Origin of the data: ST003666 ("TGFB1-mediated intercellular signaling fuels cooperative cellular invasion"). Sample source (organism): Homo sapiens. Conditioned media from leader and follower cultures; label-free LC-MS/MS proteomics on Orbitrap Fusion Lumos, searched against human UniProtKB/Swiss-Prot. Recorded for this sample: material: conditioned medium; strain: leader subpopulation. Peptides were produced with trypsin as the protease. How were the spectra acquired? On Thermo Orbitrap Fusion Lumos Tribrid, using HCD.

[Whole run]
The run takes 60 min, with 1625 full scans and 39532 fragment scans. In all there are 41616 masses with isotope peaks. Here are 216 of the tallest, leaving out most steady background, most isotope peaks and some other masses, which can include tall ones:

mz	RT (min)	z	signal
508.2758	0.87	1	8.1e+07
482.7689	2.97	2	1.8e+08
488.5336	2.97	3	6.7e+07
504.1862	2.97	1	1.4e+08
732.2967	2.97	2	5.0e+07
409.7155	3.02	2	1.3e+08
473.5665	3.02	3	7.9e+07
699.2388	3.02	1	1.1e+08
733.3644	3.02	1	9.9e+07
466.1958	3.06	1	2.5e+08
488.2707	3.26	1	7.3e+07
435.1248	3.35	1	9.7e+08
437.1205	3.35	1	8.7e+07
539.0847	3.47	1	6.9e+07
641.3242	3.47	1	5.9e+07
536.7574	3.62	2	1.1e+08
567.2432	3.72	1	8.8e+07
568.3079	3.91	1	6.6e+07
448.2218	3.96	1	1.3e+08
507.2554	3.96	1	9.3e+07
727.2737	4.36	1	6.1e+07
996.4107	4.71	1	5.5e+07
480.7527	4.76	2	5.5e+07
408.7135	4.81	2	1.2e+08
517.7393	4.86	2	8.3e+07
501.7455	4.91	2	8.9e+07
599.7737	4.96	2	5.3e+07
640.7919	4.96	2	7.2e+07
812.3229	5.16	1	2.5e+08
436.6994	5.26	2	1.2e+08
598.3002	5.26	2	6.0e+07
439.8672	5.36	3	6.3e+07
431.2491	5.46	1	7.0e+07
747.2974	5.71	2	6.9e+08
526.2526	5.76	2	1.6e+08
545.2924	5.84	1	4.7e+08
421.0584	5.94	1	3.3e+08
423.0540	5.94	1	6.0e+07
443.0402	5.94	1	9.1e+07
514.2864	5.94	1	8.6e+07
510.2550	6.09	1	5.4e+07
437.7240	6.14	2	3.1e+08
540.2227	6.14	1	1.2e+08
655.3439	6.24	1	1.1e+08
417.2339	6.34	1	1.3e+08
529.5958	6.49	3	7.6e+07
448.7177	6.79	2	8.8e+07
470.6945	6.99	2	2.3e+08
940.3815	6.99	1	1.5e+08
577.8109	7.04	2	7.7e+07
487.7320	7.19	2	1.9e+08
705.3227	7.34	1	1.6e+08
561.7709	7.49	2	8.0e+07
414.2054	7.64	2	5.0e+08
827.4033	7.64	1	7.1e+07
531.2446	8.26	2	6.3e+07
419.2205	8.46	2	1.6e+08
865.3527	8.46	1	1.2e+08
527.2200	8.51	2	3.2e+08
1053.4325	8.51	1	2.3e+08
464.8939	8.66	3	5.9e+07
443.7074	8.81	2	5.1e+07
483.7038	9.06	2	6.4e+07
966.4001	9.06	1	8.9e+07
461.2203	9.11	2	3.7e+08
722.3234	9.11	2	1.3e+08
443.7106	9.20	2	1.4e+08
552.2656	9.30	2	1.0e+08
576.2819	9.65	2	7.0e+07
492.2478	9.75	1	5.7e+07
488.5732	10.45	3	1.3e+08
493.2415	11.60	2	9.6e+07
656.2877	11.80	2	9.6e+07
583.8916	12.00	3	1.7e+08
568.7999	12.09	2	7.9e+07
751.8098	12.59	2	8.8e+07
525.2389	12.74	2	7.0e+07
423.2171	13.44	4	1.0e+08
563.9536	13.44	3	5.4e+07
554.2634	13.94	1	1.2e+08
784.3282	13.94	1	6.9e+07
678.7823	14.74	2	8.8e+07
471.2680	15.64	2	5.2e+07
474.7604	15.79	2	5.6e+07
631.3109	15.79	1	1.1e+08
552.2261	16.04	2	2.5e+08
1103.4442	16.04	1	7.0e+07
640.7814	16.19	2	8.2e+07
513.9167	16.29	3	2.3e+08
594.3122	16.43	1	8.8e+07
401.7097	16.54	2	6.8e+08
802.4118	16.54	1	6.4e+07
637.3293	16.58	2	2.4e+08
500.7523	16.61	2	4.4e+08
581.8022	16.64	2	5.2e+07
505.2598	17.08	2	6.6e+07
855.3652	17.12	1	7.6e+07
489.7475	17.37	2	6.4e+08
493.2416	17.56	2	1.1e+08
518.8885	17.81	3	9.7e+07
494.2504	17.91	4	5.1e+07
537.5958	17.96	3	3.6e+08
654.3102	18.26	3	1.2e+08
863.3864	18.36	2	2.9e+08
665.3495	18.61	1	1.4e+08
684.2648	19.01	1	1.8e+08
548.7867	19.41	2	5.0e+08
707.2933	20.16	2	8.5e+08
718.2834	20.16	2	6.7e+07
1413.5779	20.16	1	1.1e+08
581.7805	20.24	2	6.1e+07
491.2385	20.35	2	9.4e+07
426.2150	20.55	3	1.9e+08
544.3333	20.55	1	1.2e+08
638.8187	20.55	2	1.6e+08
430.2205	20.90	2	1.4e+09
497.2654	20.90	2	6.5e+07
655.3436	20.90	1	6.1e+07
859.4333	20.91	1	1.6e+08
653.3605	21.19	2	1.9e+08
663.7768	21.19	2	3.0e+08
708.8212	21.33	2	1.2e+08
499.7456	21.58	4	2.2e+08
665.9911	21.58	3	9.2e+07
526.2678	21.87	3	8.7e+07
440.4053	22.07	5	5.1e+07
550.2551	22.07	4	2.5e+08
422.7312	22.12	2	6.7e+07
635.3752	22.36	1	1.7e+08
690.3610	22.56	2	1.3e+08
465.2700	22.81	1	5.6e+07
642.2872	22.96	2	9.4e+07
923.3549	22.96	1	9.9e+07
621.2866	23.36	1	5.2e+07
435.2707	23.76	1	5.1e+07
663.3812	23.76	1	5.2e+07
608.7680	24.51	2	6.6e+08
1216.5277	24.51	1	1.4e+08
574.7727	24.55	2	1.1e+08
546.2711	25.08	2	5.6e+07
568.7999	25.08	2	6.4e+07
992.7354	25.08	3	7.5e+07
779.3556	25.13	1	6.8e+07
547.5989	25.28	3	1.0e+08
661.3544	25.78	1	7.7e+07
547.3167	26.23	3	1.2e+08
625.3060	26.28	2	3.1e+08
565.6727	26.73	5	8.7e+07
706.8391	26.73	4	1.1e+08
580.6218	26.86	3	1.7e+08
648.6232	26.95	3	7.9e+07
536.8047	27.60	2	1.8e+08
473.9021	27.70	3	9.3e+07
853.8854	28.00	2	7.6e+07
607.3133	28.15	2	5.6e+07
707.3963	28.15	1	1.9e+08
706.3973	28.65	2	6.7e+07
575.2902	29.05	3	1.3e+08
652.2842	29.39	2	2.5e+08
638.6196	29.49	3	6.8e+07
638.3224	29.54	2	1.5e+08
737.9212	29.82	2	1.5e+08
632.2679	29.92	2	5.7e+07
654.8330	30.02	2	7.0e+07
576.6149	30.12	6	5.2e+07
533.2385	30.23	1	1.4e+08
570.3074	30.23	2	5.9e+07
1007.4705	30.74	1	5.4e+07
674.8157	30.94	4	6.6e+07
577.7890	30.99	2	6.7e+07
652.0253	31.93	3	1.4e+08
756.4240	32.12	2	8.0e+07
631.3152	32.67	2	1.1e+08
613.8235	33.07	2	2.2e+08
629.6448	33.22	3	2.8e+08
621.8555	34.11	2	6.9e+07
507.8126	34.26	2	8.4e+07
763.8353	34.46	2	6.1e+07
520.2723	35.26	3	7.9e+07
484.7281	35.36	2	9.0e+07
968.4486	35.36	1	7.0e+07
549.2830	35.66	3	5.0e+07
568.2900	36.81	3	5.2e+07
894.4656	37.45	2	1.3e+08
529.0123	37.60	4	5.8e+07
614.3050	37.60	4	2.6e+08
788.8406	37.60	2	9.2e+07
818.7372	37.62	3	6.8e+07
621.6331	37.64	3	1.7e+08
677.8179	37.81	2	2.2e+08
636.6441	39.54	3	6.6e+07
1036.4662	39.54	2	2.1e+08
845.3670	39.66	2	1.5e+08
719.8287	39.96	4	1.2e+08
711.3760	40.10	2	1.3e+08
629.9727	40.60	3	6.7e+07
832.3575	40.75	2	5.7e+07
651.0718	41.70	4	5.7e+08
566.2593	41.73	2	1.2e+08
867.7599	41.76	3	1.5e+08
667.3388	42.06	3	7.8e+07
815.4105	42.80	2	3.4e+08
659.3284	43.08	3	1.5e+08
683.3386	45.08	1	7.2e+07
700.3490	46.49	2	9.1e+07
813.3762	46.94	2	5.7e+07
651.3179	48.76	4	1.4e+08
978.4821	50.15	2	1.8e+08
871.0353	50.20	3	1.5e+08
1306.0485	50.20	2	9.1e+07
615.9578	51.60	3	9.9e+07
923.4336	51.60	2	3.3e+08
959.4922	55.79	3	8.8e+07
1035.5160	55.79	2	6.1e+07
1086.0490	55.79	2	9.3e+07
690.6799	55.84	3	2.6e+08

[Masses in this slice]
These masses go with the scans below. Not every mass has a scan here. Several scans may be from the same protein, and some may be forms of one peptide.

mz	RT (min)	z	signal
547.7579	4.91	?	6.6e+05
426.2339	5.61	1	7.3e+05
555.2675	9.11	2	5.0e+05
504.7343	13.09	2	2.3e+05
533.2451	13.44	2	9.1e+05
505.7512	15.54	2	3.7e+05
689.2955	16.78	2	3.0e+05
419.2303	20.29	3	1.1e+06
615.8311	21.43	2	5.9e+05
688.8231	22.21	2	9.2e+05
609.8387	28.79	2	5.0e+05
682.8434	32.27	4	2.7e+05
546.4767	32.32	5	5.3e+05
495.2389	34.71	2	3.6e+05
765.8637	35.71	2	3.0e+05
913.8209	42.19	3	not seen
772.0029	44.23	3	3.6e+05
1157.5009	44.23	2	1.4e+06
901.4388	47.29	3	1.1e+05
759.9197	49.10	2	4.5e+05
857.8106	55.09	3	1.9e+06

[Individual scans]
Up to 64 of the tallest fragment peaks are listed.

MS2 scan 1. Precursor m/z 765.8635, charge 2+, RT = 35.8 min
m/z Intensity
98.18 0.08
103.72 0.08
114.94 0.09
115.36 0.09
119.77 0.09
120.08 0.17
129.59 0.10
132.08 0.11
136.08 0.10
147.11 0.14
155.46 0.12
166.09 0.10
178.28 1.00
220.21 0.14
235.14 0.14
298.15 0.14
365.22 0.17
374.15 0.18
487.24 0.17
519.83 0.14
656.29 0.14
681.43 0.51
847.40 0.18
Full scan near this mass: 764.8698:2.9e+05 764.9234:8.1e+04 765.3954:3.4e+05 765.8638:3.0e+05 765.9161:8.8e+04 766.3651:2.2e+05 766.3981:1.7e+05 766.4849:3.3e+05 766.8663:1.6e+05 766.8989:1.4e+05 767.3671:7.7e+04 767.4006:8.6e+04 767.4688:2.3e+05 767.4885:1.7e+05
Fragment matches: 147.11 y1 +K | 365.22 y3 +AF | 847.40 b8 | 120.08 imm F | 136.08 imm Y
Proposed peptide: LANQAADYFGDAFK 60%

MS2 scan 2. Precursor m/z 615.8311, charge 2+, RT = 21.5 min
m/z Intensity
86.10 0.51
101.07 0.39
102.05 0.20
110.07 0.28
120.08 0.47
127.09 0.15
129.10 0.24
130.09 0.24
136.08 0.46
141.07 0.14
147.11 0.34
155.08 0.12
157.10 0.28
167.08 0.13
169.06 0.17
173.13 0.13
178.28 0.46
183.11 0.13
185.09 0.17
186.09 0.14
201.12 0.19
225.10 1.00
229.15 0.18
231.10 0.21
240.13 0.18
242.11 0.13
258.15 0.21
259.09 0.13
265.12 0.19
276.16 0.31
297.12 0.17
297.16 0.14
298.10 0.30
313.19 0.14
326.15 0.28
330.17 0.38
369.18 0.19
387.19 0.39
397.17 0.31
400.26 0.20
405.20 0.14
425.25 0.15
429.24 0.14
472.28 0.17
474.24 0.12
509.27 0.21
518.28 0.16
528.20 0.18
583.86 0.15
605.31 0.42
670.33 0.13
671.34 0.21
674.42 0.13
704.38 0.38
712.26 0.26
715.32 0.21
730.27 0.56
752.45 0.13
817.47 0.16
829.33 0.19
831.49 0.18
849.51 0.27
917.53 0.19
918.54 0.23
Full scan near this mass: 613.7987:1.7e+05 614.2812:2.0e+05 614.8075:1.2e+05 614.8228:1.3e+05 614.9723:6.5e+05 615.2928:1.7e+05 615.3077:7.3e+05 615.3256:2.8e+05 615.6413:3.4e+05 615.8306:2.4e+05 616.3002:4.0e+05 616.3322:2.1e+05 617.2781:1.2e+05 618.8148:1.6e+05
Fragment matches: 147.11 y1 +K | 276.16 y2 +E | 405.20 y3 +E | 518.28 y4 +I | 605.31 y5 +S | 704.38 y6 +V | 817.47 y7 +I | 186.09 b2 +QG | 129.10 y1-H2O | 130.09 y1-NH3 | 258.15 y2-H2O | 387.19 y3-H2O | 169.06 b2-NH3 | 297.12 b3-H2O | 298.10 b3-NH3 | 397.17 b4-NH3 | 509.27 b5-H2O | 101.07 a1 | 330.17 int(SIE) | 429.24 int(VSIE) | 86.10 imm L/I | 102.05 imm E
Proposed peptide: QGEVIVSIEEK 99%

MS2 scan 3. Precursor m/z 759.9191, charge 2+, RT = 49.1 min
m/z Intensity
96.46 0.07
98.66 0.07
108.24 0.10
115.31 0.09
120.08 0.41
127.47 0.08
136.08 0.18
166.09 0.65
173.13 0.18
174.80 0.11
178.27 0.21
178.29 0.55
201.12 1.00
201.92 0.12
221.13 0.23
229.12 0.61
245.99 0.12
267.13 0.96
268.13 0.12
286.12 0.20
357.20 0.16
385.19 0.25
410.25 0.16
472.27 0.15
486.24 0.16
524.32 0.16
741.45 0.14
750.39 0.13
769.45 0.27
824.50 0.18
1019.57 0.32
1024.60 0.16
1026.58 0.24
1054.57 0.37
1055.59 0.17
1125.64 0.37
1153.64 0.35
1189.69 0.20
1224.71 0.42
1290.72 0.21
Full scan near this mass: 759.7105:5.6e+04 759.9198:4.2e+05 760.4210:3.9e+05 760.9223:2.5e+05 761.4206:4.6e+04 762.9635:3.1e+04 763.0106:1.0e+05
Fragment matches: 166.09 y1 +F | 267.13 y2 +T | 750.39 y7 | 1019.57 y9 +LR | 1189.69 y11 +GI | 1290.72 y12 +T | 229.12 b2 +VE | 769.45 b7 | 1054.57 b10 +PGM | 1153.64 b11 +V | 201.12 a2 | 1026.58 a10 | 286.12 int(PGM) | 385.19 int(PGMV) | 120.08 imm F
Proposed peptide: VETGILRPGMVVTF 99%

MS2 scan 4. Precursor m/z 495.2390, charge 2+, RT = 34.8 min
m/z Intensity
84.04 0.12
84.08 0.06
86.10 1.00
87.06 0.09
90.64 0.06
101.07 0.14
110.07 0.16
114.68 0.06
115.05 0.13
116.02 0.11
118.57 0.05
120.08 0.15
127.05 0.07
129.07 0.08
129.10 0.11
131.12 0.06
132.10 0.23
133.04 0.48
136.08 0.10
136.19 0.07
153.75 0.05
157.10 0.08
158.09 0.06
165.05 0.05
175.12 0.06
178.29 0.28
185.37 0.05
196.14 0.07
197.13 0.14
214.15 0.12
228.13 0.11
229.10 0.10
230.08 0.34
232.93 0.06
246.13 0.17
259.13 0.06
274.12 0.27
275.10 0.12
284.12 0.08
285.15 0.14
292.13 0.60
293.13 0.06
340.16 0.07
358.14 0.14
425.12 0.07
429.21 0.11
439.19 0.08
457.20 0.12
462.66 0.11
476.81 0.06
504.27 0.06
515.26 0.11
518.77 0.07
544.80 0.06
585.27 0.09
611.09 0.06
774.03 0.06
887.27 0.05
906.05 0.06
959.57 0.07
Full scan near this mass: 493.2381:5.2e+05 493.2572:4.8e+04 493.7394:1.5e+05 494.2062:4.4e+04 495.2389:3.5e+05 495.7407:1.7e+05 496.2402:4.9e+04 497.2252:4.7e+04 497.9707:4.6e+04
Fragment matches: 132.10 y1 +L | 292.13 y2 +C[Carbamidomethyl] | 115.05 b2 +GG | 230.08 b3 +D | 358.14 b5 +AG | 457.20 b6 +V | 274.12 y2-H2O | 515.26 y4-H2O | 439.19 b6-H2O | 87.06 a2 | 228.13 int(AGV) | 285.15 int(GVQ) | 84.04 imm Q-NH3 | 86.10 imm L/I | 101.07 imm Q | 133.04 imm C(cam)
Proposed peptide: GGDAGVQIC[Carbamidomethyl]L 99%

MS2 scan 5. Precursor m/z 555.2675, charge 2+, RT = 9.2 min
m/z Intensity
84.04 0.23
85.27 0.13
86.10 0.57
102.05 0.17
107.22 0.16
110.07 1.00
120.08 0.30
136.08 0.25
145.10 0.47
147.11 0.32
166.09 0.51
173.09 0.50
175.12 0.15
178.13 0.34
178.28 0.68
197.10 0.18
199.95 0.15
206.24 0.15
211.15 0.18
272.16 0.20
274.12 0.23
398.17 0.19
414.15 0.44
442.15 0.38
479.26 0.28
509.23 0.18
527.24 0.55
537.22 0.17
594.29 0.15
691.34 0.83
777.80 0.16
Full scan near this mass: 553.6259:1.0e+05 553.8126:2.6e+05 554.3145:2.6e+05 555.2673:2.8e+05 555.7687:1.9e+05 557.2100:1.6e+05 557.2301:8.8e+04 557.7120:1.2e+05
Fragment matches: 147.11 y1 +K | 479.26 y4 +GQF | 594.29 y5 +D | 691.34 y6 +P | 173.09 b2 +TA | 272.16 b3 +V | 145.10 a2 | 398.17 int(PDGQ) | 84.04 imm Q-NH3 | 120.08 imm F
Proposed peptide: TAVM[Oxidation]PDGQFK 99%

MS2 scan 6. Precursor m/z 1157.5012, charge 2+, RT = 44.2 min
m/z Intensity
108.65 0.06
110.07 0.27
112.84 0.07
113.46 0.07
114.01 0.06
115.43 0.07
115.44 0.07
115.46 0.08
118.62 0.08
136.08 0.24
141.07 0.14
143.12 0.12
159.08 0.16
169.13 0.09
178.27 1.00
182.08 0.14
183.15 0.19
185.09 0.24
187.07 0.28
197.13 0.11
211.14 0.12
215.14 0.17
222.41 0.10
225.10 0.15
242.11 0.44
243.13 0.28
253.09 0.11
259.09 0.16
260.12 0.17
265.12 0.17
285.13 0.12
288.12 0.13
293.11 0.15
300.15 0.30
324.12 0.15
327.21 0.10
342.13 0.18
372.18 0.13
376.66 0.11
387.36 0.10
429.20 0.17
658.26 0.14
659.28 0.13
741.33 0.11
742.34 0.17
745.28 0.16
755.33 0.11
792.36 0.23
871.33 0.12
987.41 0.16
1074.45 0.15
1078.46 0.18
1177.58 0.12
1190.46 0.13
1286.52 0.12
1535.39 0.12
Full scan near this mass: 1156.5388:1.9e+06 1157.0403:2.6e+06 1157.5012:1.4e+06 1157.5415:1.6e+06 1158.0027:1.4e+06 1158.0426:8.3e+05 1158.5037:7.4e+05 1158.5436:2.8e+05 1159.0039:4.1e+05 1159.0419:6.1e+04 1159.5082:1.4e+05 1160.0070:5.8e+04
Fragment matches: 182.08 y1 +Y | 792.36 y7 | 1078.46 y10 +GND | 187.07 b2 +GE | 300.15 b3 +I | 429.20 b4 +E | 659.28 b6 +ET | 159.08 a2 | 372.18 int(EIE) | 110.07 imm H | 136.08 imm Y
Proposed peptide: GEIEETITESFGNDHSTLDGY 85%

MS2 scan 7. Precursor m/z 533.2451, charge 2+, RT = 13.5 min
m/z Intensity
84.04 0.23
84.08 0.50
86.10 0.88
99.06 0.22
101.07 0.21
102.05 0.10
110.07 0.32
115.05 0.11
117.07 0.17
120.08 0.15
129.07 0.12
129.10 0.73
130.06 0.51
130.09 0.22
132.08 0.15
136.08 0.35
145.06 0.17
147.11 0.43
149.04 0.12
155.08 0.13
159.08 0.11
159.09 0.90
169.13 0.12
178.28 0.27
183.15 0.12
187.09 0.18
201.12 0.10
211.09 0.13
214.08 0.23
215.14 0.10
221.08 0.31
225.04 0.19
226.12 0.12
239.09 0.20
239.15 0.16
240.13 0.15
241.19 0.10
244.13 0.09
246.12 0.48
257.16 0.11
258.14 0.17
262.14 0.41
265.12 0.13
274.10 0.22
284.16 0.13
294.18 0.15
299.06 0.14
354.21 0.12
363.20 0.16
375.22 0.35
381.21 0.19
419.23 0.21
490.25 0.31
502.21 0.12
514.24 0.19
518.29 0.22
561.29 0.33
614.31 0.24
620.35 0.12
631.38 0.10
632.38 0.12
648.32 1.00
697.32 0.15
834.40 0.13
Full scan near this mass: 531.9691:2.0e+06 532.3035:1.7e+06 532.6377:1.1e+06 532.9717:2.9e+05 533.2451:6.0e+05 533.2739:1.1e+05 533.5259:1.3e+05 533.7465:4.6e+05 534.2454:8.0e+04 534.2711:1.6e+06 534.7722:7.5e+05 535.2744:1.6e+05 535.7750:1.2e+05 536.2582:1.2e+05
Fragment matches: 147.11 y1 +K | 262.14 y2 +D | 375.22 y3 +L | 490.25 y4 +D | 561.29 y5 +A | 648.32 y6 +S | 834.40 y7 +W | 145.06 b2 +GS | 129.10 y1-H2O | 130.09 y1-NH3 | 244.13 y2-H2O | 214.08 b3-H2O | 117.07 a2 | 274.10 int(SAD) | 84.08 imm K-NH3 | 86.10 imm L/I | 159.09 imm W
Proposed peptide: GSSWSADLDK 99%

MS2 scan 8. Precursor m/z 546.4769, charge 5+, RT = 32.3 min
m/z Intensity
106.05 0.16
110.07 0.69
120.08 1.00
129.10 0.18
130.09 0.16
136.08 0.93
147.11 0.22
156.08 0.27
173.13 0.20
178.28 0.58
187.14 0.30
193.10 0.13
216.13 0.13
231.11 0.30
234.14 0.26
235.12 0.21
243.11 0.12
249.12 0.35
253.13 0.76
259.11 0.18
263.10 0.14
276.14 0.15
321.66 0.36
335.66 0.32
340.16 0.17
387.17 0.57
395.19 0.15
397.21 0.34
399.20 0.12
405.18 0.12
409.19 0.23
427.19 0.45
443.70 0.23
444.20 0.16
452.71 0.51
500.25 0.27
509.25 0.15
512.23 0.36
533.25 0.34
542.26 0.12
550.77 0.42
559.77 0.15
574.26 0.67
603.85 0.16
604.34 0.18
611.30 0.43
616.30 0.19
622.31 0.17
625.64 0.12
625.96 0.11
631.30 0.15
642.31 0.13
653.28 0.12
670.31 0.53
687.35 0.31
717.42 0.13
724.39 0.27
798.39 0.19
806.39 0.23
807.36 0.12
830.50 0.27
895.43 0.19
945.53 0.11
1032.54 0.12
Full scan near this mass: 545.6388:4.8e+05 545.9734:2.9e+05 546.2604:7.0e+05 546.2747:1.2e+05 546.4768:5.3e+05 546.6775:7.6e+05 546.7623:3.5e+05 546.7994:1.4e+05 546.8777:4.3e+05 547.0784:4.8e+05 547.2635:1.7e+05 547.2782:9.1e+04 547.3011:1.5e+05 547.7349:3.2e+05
Fragment matches: 147.11 y1 +K | 234.14 y2 +S | 397.21 y3 +Y | 512.23 y4 +D | 611.30 y5 +V | 724.39 y6 +L | 533.25 b4 | 670.31 b5 +H | 335.66 b5++ | 409.19 b6++ +F | 452.71 b7++ +S | 509.25 b8++ +L | 559.77 b9++ +T | 129.10 y1-H2O | 130.09 y1-NH3 | 216.13 y2-H2O | 653.28 b5-NH3 | 443.70 b7-H2O++ | 500.25 b8-H2O++ | 550.77 b9-H2O++ | 642.31 a5 | 110.07 imm H | 120.08 imm F | 136.08 imm Y
Proposed peptide: DRFNHFSLTLNTNHGHILVDYSK 99%

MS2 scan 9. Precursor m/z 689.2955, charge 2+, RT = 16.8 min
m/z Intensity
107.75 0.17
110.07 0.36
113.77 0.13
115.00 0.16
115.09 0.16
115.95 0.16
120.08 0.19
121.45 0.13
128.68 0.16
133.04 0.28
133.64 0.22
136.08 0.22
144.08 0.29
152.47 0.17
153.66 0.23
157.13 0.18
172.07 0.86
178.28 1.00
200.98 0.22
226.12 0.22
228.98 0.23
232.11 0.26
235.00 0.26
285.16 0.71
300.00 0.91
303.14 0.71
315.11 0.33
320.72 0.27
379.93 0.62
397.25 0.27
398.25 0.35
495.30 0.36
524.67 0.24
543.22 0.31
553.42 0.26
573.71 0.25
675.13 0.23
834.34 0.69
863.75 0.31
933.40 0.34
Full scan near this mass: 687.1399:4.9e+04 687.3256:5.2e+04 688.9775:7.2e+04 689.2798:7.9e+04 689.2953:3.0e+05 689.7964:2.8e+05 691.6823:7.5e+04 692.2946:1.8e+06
Fragment matches: 303.14 y2 +HF | 834.34 y7 | 933.40 y8 +V | 172.07 b2 +NG | 285.16 b3 +I | 144.08 a2 | 110.07 imm H | 120.08 imm F | 133.04 imm C(cam)
Proposed peptide: NGIC[Carbamidomethyl]VSSDQNHF 85%

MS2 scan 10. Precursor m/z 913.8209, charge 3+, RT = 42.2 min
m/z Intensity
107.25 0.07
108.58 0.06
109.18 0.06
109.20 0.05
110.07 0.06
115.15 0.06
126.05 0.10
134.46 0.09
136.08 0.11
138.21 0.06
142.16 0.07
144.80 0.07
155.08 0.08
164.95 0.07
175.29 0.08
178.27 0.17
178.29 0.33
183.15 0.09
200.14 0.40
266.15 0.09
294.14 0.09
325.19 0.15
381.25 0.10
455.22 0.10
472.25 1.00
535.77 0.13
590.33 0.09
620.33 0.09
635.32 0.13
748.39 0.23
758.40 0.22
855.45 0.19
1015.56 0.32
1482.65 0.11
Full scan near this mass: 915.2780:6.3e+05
Fragment matches: 472.25 y5 | 635.32 y6 +Y | 748.39 y7 +L | 1015.56 y10 +PGI | 325.19 b3 +NLP | 590.33 b13++ | 455.22 y5-NH3 | 200.14 a2 | 155.08 int(PG) | 381.25 int(PGIL) | 110.07 imm H | 136.08 imm Y
Proposed peptide: NLPPPLGGAAGHPGSAVSAAPGILYPGGNK at M+2 60%

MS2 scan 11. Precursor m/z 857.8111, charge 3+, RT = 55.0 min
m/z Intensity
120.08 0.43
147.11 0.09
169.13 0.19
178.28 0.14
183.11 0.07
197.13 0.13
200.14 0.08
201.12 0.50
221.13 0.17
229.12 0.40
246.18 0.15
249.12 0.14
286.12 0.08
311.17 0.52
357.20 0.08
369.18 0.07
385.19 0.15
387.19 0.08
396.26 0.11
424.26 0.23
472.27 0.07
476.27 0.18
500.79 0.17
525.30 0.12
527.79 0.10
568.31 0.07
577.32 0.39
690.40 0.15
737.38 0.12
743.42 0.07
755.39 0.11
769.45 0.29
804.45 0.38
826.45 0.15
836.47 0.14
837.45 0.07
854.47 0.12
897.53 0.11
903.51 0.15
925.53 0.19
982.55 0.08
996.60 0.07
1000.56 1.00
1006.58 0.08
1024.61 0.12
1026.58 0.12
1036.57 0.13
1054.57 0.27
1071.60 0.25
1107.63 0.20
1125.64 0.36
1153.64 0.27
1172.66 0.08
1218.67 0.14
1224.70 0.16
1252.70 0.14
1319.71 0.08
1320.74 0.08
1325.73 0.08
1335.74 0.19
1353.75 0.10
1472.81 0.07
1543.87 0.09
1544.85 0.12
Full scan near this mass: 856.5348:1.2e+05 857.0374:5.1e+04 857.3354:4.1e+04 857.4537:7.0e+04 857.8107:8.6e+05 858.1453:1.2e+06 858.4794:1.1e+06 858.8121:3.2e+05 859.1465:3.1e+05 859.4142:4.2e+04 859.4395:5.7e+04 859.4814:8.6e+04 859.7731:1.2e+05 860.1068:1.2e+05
Relative to scan 3, the neutral mass is about 1052.59 Da heavier. Recurring here: scan 3's b2, b7, b10 and b11. Shifted by that mass: scan 3's y1 to 1218.67 (y11 here), y2 to 1319.71 (y12 here).
Fragment matches: 147.11 y1 +K | 246.18 y2 +V | 476.27 y4 +TE | 577.32 y5 +T | 690.40 y6 +I | 804.45 y7 +N | 903.51 y8 +V | 1000.56 y9 +P | 500.79 y9++ | 1071.60 y10 +A | 1218.67 y11 +F | 1319.71 y12 +T | 1036.57 y19++ | 229.12 b2 +VE | 387.19 b4 +TG | 769.45 b7 +ILR | 1054.57 b10 +PGM | 527.79 b10++ | 1153.64 b11 +V | 1252.70 b12 +V | 1353.75 b13 +T | 982.55 y9-H2O | 369.18 b4-H2O | 568.31 b11-H2O++ | 1335.74 b13-H2O | 201.12 a2 | 1026.58 a10 | 1125.64 a11 | 1224.70 a12 | 169.13 int(PV-CO) | 197.13 int(PV) | 221.13 int(TF-CO) | 249.12 int(TF) | 286.12 int(PGM) | 311.17 int(PVN) | 385.19 int(PGMV) | 424.26 int(PVNI) | 525.30 int(PVNIT) | 120.08 imm F
Proposed peptide: VETGILRPGMVVTFAPVNITTEVK 99%

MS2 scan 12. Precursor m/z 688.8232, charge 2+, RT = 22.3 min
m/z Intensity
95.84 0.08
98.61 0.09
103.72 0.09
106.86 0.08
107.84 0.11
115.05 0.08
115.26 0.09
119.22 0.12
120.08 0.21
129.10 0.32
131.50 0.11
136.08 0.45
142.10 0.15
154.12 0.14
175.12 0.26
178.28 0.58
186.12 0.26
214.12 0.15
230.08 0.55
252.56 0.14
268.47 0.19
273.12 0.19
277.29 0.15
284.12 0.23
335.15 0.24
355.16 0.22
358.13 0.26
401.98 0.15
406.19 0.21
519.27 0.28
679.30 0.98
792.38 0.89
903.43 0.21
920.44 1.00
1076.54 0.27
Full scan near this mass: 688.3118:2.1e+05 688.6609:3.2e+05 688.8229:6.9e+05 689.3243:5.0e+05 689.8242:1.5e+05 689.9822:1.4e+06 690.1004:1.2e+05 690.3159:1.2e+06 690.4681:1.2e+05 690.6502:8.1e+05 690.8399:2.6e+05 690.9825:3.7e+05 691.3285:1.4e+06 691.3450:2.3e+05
Relative to scan 4, the neutral mass is about 387.17 Da heavier. The peaks in common include that scan's b2, b3 and b5. Shifted by that mass: that scan's y1 to 519.27 (y4 here), y2 to 679.30 (y5 here).
Fragment matches: 175.12 y1 +R | 335.15 y2 +C[Carbamidomethyl] | 406.19 y3 +A | 519.27 y4 +L | 679.30 y5 +C[Carbamidomethyl] | 792.38 y6 +I | 920.44 y7 +Q | 1076.54 y9 +GV | 115.05 b2 +GG | 230.08 b3 +D | 358.13 b5 +AG | 903.43 y7-NH3
Proposed peptide: GGDAGVQIC[Carbamidomethyl]LAC[Carbamidomethyl]R 99%

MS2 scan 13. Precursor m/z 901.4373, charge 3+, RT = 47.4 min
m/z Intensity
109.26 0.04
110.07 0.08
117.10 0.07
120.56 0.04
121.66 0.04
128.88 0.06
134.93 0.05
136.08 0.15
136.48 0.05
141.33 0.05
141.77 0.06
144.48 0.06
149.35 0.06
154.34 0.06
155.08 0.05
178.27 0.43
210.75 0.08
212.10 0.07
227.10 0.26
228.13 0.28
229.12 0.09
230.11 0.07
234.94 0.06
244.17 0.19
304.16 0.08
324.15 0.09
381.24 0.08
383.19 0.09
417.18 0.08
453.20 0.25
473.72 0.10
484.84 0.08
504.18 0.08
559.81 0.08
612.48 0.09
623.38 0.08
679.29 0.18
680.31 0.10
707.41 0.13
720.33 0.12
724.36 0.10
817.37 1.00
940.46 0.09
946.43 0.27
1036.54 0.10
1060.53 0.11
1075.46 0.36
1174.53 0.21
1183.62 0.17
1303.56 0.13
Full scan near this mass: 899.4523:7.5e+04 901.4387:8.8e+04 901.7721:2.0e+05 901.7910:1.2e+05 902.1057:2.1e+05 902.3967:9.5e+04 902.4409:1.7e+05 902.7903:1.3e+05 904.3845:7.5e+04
Fragment matches: 304.16 y2 +ER | 720.33 y6 | 817.37 y7 +P | 946.43 y8 +E | 1075.46 y9 +E | 1174.53 y10 +V | 1303.56 y11 +E | 228.13 b2 +VQ | 324.15 int(PEP) | 453.20 int(PEPE) | 623.38 int(PGLLLE) | 679.29 int(PEPEPE)
Proposed peptide: VQPEPEPEPGLLLEVEEPGTEEER 90%

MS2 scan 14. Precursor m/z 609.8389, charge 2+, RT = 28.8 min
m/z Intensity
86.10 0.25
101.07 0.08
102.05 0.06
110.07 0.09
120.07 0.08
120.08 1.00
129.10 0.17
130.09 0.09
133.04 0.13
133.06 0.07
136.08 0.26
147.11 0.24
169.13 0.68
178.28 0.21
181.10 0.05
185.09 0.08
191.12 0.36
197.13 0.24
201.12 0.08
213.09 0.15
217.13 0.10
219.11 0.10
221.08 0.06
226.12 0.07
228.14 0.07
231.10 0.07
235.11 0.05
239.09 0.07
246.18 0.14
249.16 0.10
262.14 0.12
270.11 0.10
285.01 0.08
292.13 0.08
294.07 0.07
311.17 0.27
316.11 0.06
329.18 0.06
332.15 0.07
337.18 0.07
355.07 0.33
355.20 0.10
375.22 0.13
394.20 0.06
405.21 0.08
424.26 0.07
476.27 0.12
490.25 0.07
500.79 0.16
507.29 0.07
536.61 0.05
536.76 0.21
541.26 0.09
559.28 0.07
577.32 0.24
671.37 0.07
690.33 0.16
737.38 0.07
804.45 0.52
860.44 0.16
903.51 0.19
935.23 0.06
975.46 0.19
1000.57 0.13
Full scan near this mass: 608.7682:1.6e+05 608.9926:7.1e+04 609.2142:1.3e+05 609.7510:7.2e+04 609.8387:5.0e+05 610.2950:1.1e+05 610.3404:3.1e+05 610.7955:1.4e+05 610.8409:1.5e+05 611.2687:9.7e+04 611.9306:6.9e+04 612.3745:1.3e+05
Against scan 11, the neutral mass is about 1352.75 Da lighter. Shared peaks include scan 11's y1, y2, y4, y5, y7, y8, y9 and y9++.
Fragment matches: 147.11 y1 +K | 246.18 y2 +V | 375.22 y3 +E | 476.27 y4 +T | 577.32 y5 +T | 804.45 y7 +NI | 903.51 y8 +V | 1000.57 y9 +P | 500.79 y9++ | 219.11 b2 +FA | 129.10 y1-H2O | 130.09 y1-NH3 | 191.12 a2 | 311.17 int(PVN) | 329.18 int(NIT) | 332.15 int(TTE) | 424.26 int(PVNI) | 86.10 imm L/I | 102.05 imm E | 120.08 imm F
Proposed peptide: FAPVNITTEVK 99%

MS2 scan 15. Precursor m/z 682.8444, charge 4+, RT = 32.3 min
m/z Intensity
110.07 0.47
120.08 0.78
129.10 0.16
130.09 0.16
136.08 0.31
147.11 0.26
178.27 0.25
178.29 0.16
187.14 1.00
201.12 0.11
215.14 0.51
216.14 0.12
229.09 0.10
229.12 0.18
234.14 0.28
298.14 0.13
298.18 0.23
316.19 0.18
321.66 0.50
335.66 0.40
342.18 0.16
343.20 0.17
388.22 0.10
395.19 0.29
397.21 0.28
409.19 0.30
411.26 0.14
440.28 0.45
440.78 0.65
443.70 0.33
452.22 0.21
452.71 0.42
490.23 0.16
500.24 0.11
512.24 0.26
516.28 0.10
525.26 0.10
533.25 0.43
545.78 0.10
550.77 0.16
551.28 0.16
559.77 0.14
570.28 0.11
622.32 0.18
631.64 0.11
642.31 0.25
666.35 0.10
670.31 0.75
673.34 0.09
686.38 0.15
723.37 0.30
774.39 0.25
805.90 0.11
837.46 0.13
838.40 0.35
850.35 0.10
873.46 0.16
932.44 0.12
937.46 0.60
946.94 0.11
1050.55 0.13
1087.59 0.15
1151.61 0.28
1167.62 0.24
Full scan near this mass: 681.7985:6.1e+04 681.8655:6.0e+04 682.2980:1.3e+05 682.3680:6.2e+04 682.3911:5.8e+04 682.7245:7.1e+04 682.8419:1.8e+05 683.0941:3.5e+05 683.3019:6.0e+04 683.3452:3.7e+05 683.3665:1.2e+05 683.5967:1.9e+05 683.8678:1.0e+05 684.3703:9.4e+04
The same neutral mass as scan 8, at another charge and at about the same time. The peaks in common include scan 8's b5++, b6++, b7++, b9++, y1, y2, y3 and y4.
Fragment matches: 147.11 y1 +K | 234.14 y2 +S | 397.21 y3 +Y | 512.24 y4 +D | 837.46 y7 +ILV | 516.28 y9++ +GH | 533.25 b4 | 670.31 b5 +H | 335.66 b5++ | 409.19 b6++ +F | 452.71 b7++ +S | 559.77 b9++ +LT | 673.34 b11++ +LN | 129.10 y1-H2O | 130.09 y1-NH3 | 216.14 y2-H2O | 443.70 b7-H2O++ | 500.24 b8-H2O++ | 550.77 b9-H2O++ | 642.31 a5 | 110.07 imm H | 120.08 imm F | 136.08 imm Y | 551.28 b9-H2O++ isotope
Proposed peptide: DRFNHFSLTLNTNHGHILVDYSK 99%
Further peaks fit a co-eluting peptide: TLTIVDTGIGM[Oxidation]TK [z=2] - 215.14 b2 | 316.19 b3 | 395.19 y3 | 452.22 y4 | 723.37 y7 | 838.40 y8 | 937.46 y9 | 1050.55 y10

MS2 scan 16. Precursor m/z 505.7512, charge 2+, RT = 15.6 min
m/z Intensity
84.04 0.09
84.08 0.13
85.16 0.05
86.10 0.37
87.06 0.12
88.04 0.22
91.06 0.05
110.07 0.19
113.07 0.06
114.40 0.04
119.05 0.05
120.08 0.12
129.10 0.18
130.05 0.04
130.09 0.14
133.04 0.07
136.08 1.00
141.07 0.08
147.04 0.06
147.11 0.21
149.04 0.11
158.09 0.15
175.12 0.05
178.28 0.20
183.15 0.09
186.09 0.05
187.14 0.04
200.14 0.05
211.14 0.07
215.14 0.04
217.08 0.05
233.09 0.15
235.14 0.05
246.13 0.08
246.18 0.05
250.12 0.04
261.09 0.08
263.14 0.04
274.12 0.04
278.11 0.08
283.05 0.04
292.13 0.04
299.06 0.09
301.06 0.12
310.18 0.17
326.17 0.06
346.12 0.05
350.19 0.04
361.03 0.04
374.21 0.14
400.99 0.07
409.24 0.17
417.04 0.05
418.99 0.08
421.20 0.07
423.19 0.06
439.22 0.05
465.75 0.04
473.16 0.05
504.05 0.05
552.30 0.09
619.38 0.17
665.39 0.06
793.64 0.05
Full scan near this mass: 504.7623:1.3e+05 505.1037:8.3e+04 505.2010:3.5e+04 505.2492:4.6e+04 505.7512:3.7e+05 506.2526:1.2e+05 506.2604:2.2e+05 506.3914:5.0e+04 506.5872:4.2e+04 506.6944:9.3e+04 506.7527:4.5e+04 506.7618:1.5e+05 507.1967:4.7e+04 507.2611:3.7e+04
Fragment matches: 147.11 y1 +K | 310.18 y2 +Y | 439.22 y3 +E | 552.30 y4 +L | 665.39 y5 +I | 186.09 b2 +NA | 346.12 b3 +C[Carbamidomethyl] | 129.10 y1-H2O | 130.09 y1-NH3 | 421.20 y3-H2O | 87.06 a1 | 158.09 a2 | 84.04 imm E-H2O | 84.08 imm K-NH3 | 86.10 imm L/I | 133.04 imm C(cam) | 136.08 imm Y
Proposed peptide: NAC[Carbamidomethyl]ILEYK 99%

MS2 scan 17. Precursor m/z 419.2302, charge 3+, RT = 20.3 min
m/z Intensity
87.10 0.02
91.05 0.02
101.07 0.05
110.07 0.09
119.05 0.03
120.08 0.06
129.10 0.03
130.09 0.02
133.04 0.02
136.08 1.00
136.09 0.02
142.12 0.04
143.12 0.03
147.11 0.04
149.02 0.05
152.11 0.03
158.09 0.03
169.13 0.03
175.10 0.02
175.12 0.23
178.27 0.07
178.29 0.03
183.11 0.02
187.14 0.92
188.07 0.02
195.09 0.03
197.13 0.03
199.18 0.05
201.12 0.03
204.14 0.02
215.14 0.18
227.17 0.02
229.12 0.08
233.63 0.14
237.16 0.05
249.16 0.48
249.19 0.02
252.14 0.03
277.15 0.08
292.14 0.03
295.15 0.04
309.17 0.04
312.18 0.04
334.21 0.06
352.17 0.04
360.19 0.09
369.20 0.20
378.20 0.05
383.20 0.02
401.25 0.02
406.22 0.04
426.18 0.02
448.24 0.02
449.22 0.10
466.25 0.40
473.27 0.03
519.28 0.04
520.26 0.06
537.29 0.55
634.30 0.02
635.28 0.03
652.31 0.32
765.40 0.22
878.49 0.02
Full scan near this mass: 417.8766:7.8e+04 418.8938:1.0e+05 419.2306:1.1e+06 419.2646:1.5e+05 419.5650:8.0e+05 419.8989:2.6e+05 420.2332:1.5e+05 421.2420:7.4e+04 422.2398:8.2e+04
Fragment matches: 175.12 y1 +R | 312.18 y2 +H | 369.20 y3 +G | 466.25 y4 +P | 233.63 y4++ | 537.29 y5 +A | 652.31 y6 +D | 765.40 y7 +I | 878.49 y8 +I | 277.15 b2 +YI | 378.20 b3 +T | 158.09 y1-NH3 | 295.15 y2-NH3 | 352.17 y3-NH3 | 448.24 y4-H2O | 449.22 y4-NH3 | 520.26 y5-NH3 | 634.30 y6-H2O | 635.28 y6-NH3 | 360.19 b3-H2O | 473.27 b4-H2O | 249.16 a2 | 187.14 int(IT-CO) | 195.09 int(GH) | 197.13 int(IT-H2O) | 199.18 int(II-CO) | 201.12 int(ID-CO) | 215.14 int(IT) | 227.17 int(II) | 229.12 int(ID) | 292.14 int(PGH) | 110.07 imm H | 136.08 imm Y
Proposed peptide: YITIIDAPGHR 99%

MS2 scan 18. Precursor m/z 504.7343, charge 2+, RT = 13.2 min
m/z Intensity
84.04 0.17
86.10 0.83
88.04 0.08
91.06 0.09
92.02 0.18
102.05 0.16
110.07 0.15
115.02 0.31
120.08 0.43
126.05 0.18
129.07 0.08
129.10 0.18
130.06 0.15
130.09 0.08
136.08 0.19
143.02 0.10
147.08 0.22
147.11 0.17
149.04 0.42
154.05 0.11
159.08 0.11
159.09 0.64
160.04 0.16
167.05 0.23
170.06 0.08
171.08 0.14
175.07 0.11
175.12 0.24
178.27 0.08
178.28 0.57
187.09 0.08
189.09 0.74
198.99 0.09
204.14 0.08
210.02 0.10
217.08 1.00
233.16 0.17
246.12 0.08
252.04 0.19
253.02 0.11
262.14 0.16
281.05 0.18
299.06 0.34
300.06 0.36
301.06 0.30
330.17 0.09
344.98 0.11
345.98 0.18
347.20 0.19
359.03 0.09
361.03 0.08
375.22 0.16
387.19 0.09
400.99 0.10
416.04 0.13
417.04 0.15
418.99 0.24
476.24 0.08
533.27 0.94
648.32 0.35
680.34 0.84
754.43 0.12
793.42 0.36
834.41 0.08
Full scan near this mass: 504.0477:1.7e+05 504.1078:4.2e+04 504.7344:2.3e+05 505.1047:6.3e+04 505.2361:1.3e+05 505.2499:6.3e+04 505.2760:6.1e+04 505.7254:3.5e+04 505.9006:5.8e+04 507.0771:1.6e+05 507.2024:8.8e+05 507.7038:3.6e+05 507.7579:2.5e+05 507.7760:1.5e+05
Against scan 7, the neutral mass is about 57.02 Da lighter. Shared peaks include that scan's y1, y2, y3 and y6.
Fragment matches: 147.11 y1 +K | 262.14 y2 +D | 375.22 y3 +L | 648.32 y6 +SAD | 175.07 b2 +SS | 129.10 y1-H2O | 130.09 y1-NH3 | 147.08 a2 | 86.10 imm L/I | 88.04 imm D | 159.09 imm W
Proposed peptide: SSWSADLDK 75%

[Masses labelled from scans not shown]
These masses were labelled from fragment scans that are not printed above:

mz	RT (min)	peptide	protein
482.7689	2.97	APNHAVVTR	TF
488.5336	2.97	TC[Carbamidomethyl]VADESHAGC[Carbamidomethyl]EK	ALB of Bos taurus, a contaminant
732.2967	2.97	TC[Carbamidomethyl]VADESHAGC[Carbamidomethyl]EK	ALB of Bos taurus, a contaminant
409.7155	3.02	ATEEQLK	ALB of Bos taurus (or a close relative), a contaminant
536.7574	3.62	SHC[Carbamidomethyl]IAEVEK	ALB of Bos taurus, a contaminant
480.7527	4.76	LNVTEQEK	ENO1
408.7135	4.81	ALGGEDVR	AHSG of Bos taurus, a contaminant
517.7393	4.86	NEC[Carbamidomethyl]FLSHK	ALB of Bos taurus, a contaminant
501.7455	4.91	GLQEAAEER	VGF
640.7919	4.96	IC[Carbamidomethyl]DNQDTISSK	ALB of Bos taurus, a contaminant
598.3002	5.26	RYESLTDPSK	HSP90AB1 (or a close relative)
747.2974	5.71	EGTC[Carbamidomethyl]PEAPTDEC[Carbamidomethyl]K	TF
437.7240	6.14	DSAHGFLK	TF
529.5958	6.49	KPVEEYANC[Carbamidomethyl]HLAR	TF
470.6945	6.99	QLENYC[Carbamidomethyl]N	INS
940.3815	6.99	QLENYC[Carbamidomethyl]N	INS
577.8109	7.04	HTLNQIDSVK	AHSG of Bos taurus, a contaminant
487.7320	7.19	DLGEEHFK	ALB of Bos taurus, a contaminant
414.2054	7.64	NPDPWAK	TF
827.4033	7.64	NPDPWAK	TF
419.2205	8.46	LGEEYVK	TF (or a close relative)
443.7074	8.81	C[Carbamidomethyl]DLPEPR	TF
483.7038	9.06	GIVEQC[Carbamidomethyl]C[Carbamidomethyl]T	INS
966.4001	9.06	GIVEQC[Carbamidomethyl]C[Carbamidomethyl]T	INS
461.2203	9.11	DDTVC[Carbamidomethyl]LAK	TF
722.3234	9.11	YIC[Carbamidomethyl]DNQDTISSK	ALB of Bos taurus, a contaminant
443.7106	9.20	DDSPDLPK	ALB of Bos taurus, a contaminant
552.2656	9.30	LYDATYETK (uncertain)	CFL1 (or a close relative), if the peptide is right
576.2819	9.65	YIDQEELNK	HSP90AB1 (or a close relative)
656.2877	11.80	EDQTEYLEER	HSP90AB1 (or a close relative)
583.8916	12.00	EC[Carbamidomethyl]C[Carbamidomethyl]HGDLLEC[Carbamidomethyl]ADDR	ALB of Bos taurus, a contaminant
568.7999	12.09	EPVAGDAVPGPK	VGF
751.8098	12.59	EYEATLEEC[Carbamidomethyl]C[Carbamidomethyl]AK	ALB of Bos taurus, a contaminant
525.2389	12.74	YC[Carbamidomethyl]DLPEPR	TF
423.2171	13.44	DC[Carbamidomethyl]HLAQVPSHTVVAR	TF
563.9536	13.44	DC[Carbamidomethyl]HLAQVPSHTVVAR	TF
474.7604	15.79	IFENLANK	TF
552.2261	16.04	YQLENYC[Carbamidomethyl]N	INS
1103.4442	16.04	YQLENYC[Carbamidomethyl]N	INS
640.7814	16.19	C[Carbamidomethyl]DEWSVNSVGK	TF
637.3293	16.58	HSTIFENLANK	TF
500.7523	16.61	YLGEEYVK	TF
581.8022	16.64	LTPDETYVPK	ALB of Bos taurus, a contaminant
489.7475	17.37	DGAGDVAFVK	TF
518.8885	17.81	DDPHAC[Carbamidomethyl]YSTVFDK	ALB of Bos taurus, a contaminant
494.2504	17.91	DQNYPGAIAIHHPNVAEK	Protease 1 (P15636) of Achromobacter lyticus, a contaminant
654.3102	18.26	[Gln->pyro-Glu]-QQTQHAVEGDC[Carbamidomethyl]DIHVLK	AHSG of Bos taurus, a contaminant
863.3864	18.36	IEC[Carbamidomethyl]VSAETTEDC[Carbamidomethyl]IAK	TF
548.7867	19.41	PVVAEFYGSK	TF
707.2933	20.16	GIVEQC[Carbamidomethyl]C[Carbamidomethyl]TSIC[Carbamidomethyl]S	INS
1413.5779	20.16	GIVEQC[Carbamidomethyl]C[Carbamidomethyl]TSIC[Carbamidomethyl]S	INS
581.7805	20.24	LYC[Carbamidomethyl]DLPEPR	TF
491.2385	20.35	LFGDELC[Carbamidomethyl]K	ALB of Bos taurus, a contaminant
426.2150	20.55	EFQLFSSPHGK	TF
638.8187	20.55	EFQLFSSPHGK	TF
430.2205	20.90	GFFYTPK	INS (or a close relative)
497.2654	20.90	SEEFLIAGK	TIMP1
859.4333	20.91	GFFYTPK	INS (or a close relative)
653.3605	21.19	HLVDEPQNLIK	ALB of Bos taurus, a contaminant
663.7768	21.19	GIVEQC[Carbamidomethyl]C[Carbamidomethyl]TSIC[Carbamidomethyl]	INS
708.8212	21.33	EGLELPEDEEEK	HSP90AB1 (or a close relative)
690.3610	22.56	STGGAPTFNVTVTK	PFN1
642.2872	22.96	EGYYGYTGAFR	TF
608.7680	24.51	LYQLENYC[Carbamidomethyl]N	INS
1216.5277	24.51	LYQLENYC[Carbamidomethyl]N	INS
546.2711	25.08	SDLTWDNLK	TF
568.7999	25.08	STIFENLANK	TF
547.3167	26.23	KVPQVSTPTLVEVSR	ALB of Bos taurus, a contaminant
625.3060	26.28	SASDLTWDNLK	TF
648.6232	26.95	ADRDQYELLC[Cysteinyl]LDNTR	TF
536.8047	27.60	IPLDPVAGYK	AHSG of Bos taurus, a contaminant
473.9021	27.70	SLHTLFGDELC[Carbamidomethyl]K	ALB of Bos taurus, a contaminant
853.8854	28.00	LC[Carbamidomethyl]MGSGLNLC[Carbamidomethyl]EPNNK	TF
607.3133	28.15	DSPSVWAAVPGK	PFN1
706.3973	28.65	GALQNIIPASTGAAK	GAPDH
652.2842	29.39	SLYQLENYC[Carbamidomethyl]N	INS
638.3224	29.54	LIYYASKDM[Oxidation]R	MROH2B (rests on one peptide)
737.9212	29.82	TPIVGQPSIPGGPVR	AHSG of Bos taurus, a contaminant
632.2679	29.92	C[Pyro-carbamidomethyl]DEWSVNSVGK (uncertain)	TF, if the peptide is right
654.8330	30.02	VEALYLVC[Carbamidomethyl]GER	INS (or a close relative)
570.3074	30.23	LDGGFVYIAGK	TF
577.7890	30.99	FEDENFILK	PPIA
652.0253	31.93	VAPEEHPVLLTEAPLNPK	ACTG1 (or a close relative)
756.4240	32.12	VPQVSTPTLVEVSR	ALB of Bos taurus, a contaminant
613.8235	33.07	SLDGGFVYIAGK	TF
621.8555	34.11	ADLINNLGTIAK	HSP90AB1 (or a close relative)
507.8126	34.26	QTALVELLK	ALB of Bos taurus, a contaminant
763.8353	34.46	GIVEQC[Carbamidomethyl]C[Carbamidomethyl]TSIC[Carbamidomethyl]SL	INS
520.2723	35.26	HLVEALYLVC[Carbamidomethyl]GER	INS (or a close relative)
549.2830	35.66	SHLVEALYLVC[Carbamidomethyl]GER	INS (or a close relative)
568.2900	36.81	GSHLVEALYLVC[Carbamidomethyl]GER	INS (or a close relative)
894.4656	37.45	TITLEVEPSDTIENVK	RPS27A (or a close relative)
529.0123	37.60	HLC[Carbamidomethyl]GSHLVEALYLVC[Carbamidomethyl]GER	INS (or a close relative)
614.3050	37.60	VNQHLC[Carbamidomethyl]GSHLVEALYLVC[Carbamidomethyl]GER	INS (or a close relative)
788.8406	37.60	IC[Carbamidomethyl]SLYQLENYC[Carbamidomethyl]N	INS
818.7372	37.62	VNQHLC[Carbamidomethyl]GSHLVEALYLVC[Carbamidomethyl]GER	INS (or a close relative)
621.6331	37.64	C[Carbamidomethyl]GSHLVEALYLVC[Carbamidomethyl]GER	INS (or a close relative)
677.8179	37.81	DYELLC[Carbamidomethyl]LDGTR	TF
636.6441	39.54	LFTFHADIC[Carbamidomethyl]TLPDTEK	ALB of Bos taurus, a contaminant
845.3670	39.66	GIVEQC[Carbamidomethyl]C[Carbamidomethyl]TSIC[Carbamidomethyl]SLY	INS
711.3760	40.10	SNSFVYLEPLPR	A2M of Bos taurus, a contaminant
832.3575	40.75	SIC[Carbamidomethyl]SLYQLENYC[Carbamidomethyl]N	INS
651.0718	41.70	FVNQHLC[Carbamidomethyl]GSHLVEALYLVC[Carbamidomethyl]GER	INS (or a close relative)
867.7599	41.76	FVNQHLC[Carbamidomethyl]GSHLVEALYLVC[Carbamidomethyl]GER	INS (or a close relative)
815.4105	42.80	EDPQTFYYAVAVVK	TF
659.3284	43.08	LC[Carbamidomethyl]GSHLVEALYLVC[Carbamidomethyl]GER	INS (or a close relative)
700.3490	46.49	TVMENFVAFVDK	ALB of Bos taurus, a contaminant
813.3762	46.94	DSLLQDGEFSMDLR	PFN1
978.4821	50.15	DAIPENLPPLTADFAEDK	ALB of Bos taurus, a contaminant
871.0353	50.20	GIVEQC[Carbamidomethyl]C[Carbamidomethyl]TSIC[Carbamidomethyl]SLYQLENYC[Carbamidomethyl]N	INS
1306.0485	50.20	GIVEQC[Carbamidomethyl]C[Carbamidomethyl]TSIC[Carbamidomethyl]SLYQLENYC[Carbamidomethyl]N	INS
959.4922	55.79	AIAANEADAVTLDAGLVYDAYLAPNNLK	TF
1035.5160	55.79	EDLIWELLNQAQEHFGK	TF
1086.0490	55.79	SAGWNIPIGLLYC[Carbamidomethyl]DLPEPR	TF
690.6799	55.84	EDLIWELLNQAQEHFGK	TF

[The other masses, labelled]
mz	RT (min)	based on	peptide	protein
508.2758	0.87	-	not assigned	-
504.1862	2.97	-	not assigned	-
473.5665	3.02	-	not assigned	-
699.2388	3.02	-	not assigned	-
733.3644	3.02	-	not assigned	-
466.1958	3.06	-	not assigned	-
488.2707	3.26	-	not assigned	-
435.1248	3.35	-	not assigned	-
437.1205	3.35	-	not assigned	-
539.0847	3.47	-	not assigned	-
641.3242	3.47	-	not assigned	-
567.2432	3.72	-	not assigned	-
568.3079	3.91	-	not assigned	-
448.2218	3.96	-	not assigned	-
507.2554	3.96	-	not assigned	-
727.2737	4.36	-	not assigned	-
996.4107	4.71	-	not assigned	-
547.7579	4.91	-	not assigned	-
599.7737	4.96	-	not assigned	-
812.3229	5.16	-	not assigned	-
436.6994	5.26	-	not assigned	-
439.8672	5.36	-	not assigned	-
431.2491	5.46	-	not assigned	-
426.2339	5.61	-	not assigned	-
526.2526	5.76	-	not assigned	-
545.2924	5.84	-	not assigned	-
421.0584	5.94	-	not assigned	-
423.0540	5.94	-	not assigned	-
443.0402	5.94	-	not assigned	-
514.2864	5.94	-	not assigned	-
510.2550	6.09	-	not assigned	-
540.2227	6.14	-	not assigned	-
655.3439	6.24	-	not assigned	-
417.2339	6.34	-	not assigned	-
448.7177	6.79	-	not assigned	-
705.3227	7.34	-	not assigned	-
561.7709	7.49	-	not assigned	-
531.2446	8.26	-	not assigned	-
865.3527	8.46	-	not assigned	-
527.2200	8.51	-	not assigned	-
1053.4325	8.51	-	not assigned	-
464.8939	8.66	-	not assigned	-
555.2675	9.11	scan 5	TAVM[Oxidation]PDGQFK	PRDX1
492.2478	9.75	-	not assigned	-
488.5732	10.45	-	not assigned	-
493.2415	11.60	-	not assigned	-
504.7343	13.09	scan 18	SSWSADLDK (uncertain)	TNFRSF12A, if the peptide is right
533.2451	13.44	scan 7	GSSWSADLDK	TNFRSF12A
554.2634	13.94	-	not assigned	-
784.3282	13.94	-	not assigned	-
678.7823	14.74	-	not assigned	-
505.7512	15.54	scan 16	NAC[Carbamidomethyl]ILEYK	DDB1
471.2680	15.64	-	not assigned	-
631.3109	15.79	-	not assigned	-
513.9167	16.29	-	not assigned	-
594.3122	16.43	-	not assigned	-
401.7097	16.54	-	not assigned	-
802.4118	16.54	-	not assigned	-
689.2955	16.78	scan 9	NGIC[Carbamidomethyl]VSSDQNHF	DKK1
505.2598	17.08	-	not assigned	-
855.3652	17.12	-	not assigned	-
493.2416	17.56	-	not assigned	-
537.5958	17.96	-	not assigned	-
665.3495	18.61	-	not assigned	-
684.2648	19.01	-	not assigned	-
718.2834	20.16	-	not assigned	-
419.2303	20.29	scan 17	YITIIDAPGHR	EEF1A2
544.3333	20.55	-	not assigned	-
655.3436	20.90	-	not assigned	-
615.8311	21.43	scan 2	QGEVIVSIEEK	NASP
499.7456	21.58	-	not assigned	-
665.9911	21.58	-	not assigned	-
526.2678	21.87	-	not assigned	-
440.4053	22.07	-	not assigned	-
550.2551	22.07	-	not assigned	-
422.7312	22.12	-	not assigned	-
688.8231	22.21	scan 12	GGDAGVQIC[Carbamidomethyl]LAC[Carbamidomethyl]R	DKK1
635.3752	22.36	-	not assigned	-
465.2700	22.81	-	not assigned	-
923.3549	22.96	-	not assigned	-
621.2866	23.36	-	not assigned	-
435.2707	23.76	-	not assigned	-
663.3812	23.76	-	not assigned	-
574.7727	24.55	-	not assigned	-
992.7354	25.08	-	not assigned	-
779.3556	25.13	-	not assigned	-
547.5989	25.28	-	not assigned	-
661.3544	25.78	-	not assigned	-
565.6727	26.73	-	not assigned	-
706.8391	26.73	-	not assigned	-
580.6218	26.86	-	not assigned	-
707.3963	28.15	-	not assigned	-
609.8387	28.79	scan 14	FAPVNITTEVK	EEF1A2
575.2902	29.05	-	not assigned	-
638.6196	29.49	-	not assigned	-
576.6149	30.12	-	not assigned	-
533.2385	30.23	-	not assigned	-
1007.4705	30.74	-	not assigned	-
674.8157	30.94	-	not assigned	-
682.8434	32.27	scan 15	DRFNHFSLTLNTNHGHILVDYSK	GPI
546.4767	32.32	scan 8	DRFNHFSLTLNTNHGHILVDYSK	GPI
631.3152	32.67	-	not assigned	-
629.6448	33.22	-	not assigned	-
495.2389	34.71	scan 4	GGDAGVQIC[Carbamidomethyl]L	DKK1
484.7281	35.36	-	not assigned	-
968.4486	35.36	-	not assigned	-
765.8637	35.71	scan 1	LANQAADYFGDAFK (uncertain)	PDCD6IP, if the peptide is right
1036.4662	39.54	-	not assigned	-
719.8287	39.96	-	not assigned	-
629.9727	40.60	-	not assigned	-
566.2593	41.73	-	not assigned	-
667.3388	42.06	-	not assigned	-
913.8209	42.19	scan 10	NLPPPLGGAAGHPGSAVSAAPGILYPGGNK at M+2 (uncertain)	DKK1, if the peptide is right
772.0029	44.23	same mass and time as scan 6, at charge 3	GEIEETITESFGNDHSTLDGY	DKK1
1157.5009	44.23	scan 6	GEIEETITESFGNDHSTLDGY	DKK1
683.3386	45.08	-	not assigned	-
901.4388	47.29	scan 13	VQPEPEPEPGLLLEVEEPGTEEER	PELP1
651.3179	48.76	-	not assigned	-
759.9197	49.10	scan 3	VETGILRPGMVVTF	EEF1A2
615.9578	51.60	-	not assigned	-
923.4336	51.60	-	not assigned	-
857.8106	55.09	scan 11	VETGILRPGMVVTFAPVNITTEVK	EEF1A2

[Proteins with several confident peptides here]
- Scans 3, 11, 14 and 17: 4 peptides of Elongation factor 1-alpha 2 (EEF1A2, Q05639). These scans cover residues 86-96 and 267-290 of its 463 residues.
- Scans 4, 6, 9 and 12: 4 peptides of Dickkopf-related protein 1 (DKK1, O94907). These scans cover residues 103-115, 135-146 and 148-168 of its 266 residues. Scan 10 may belong here too.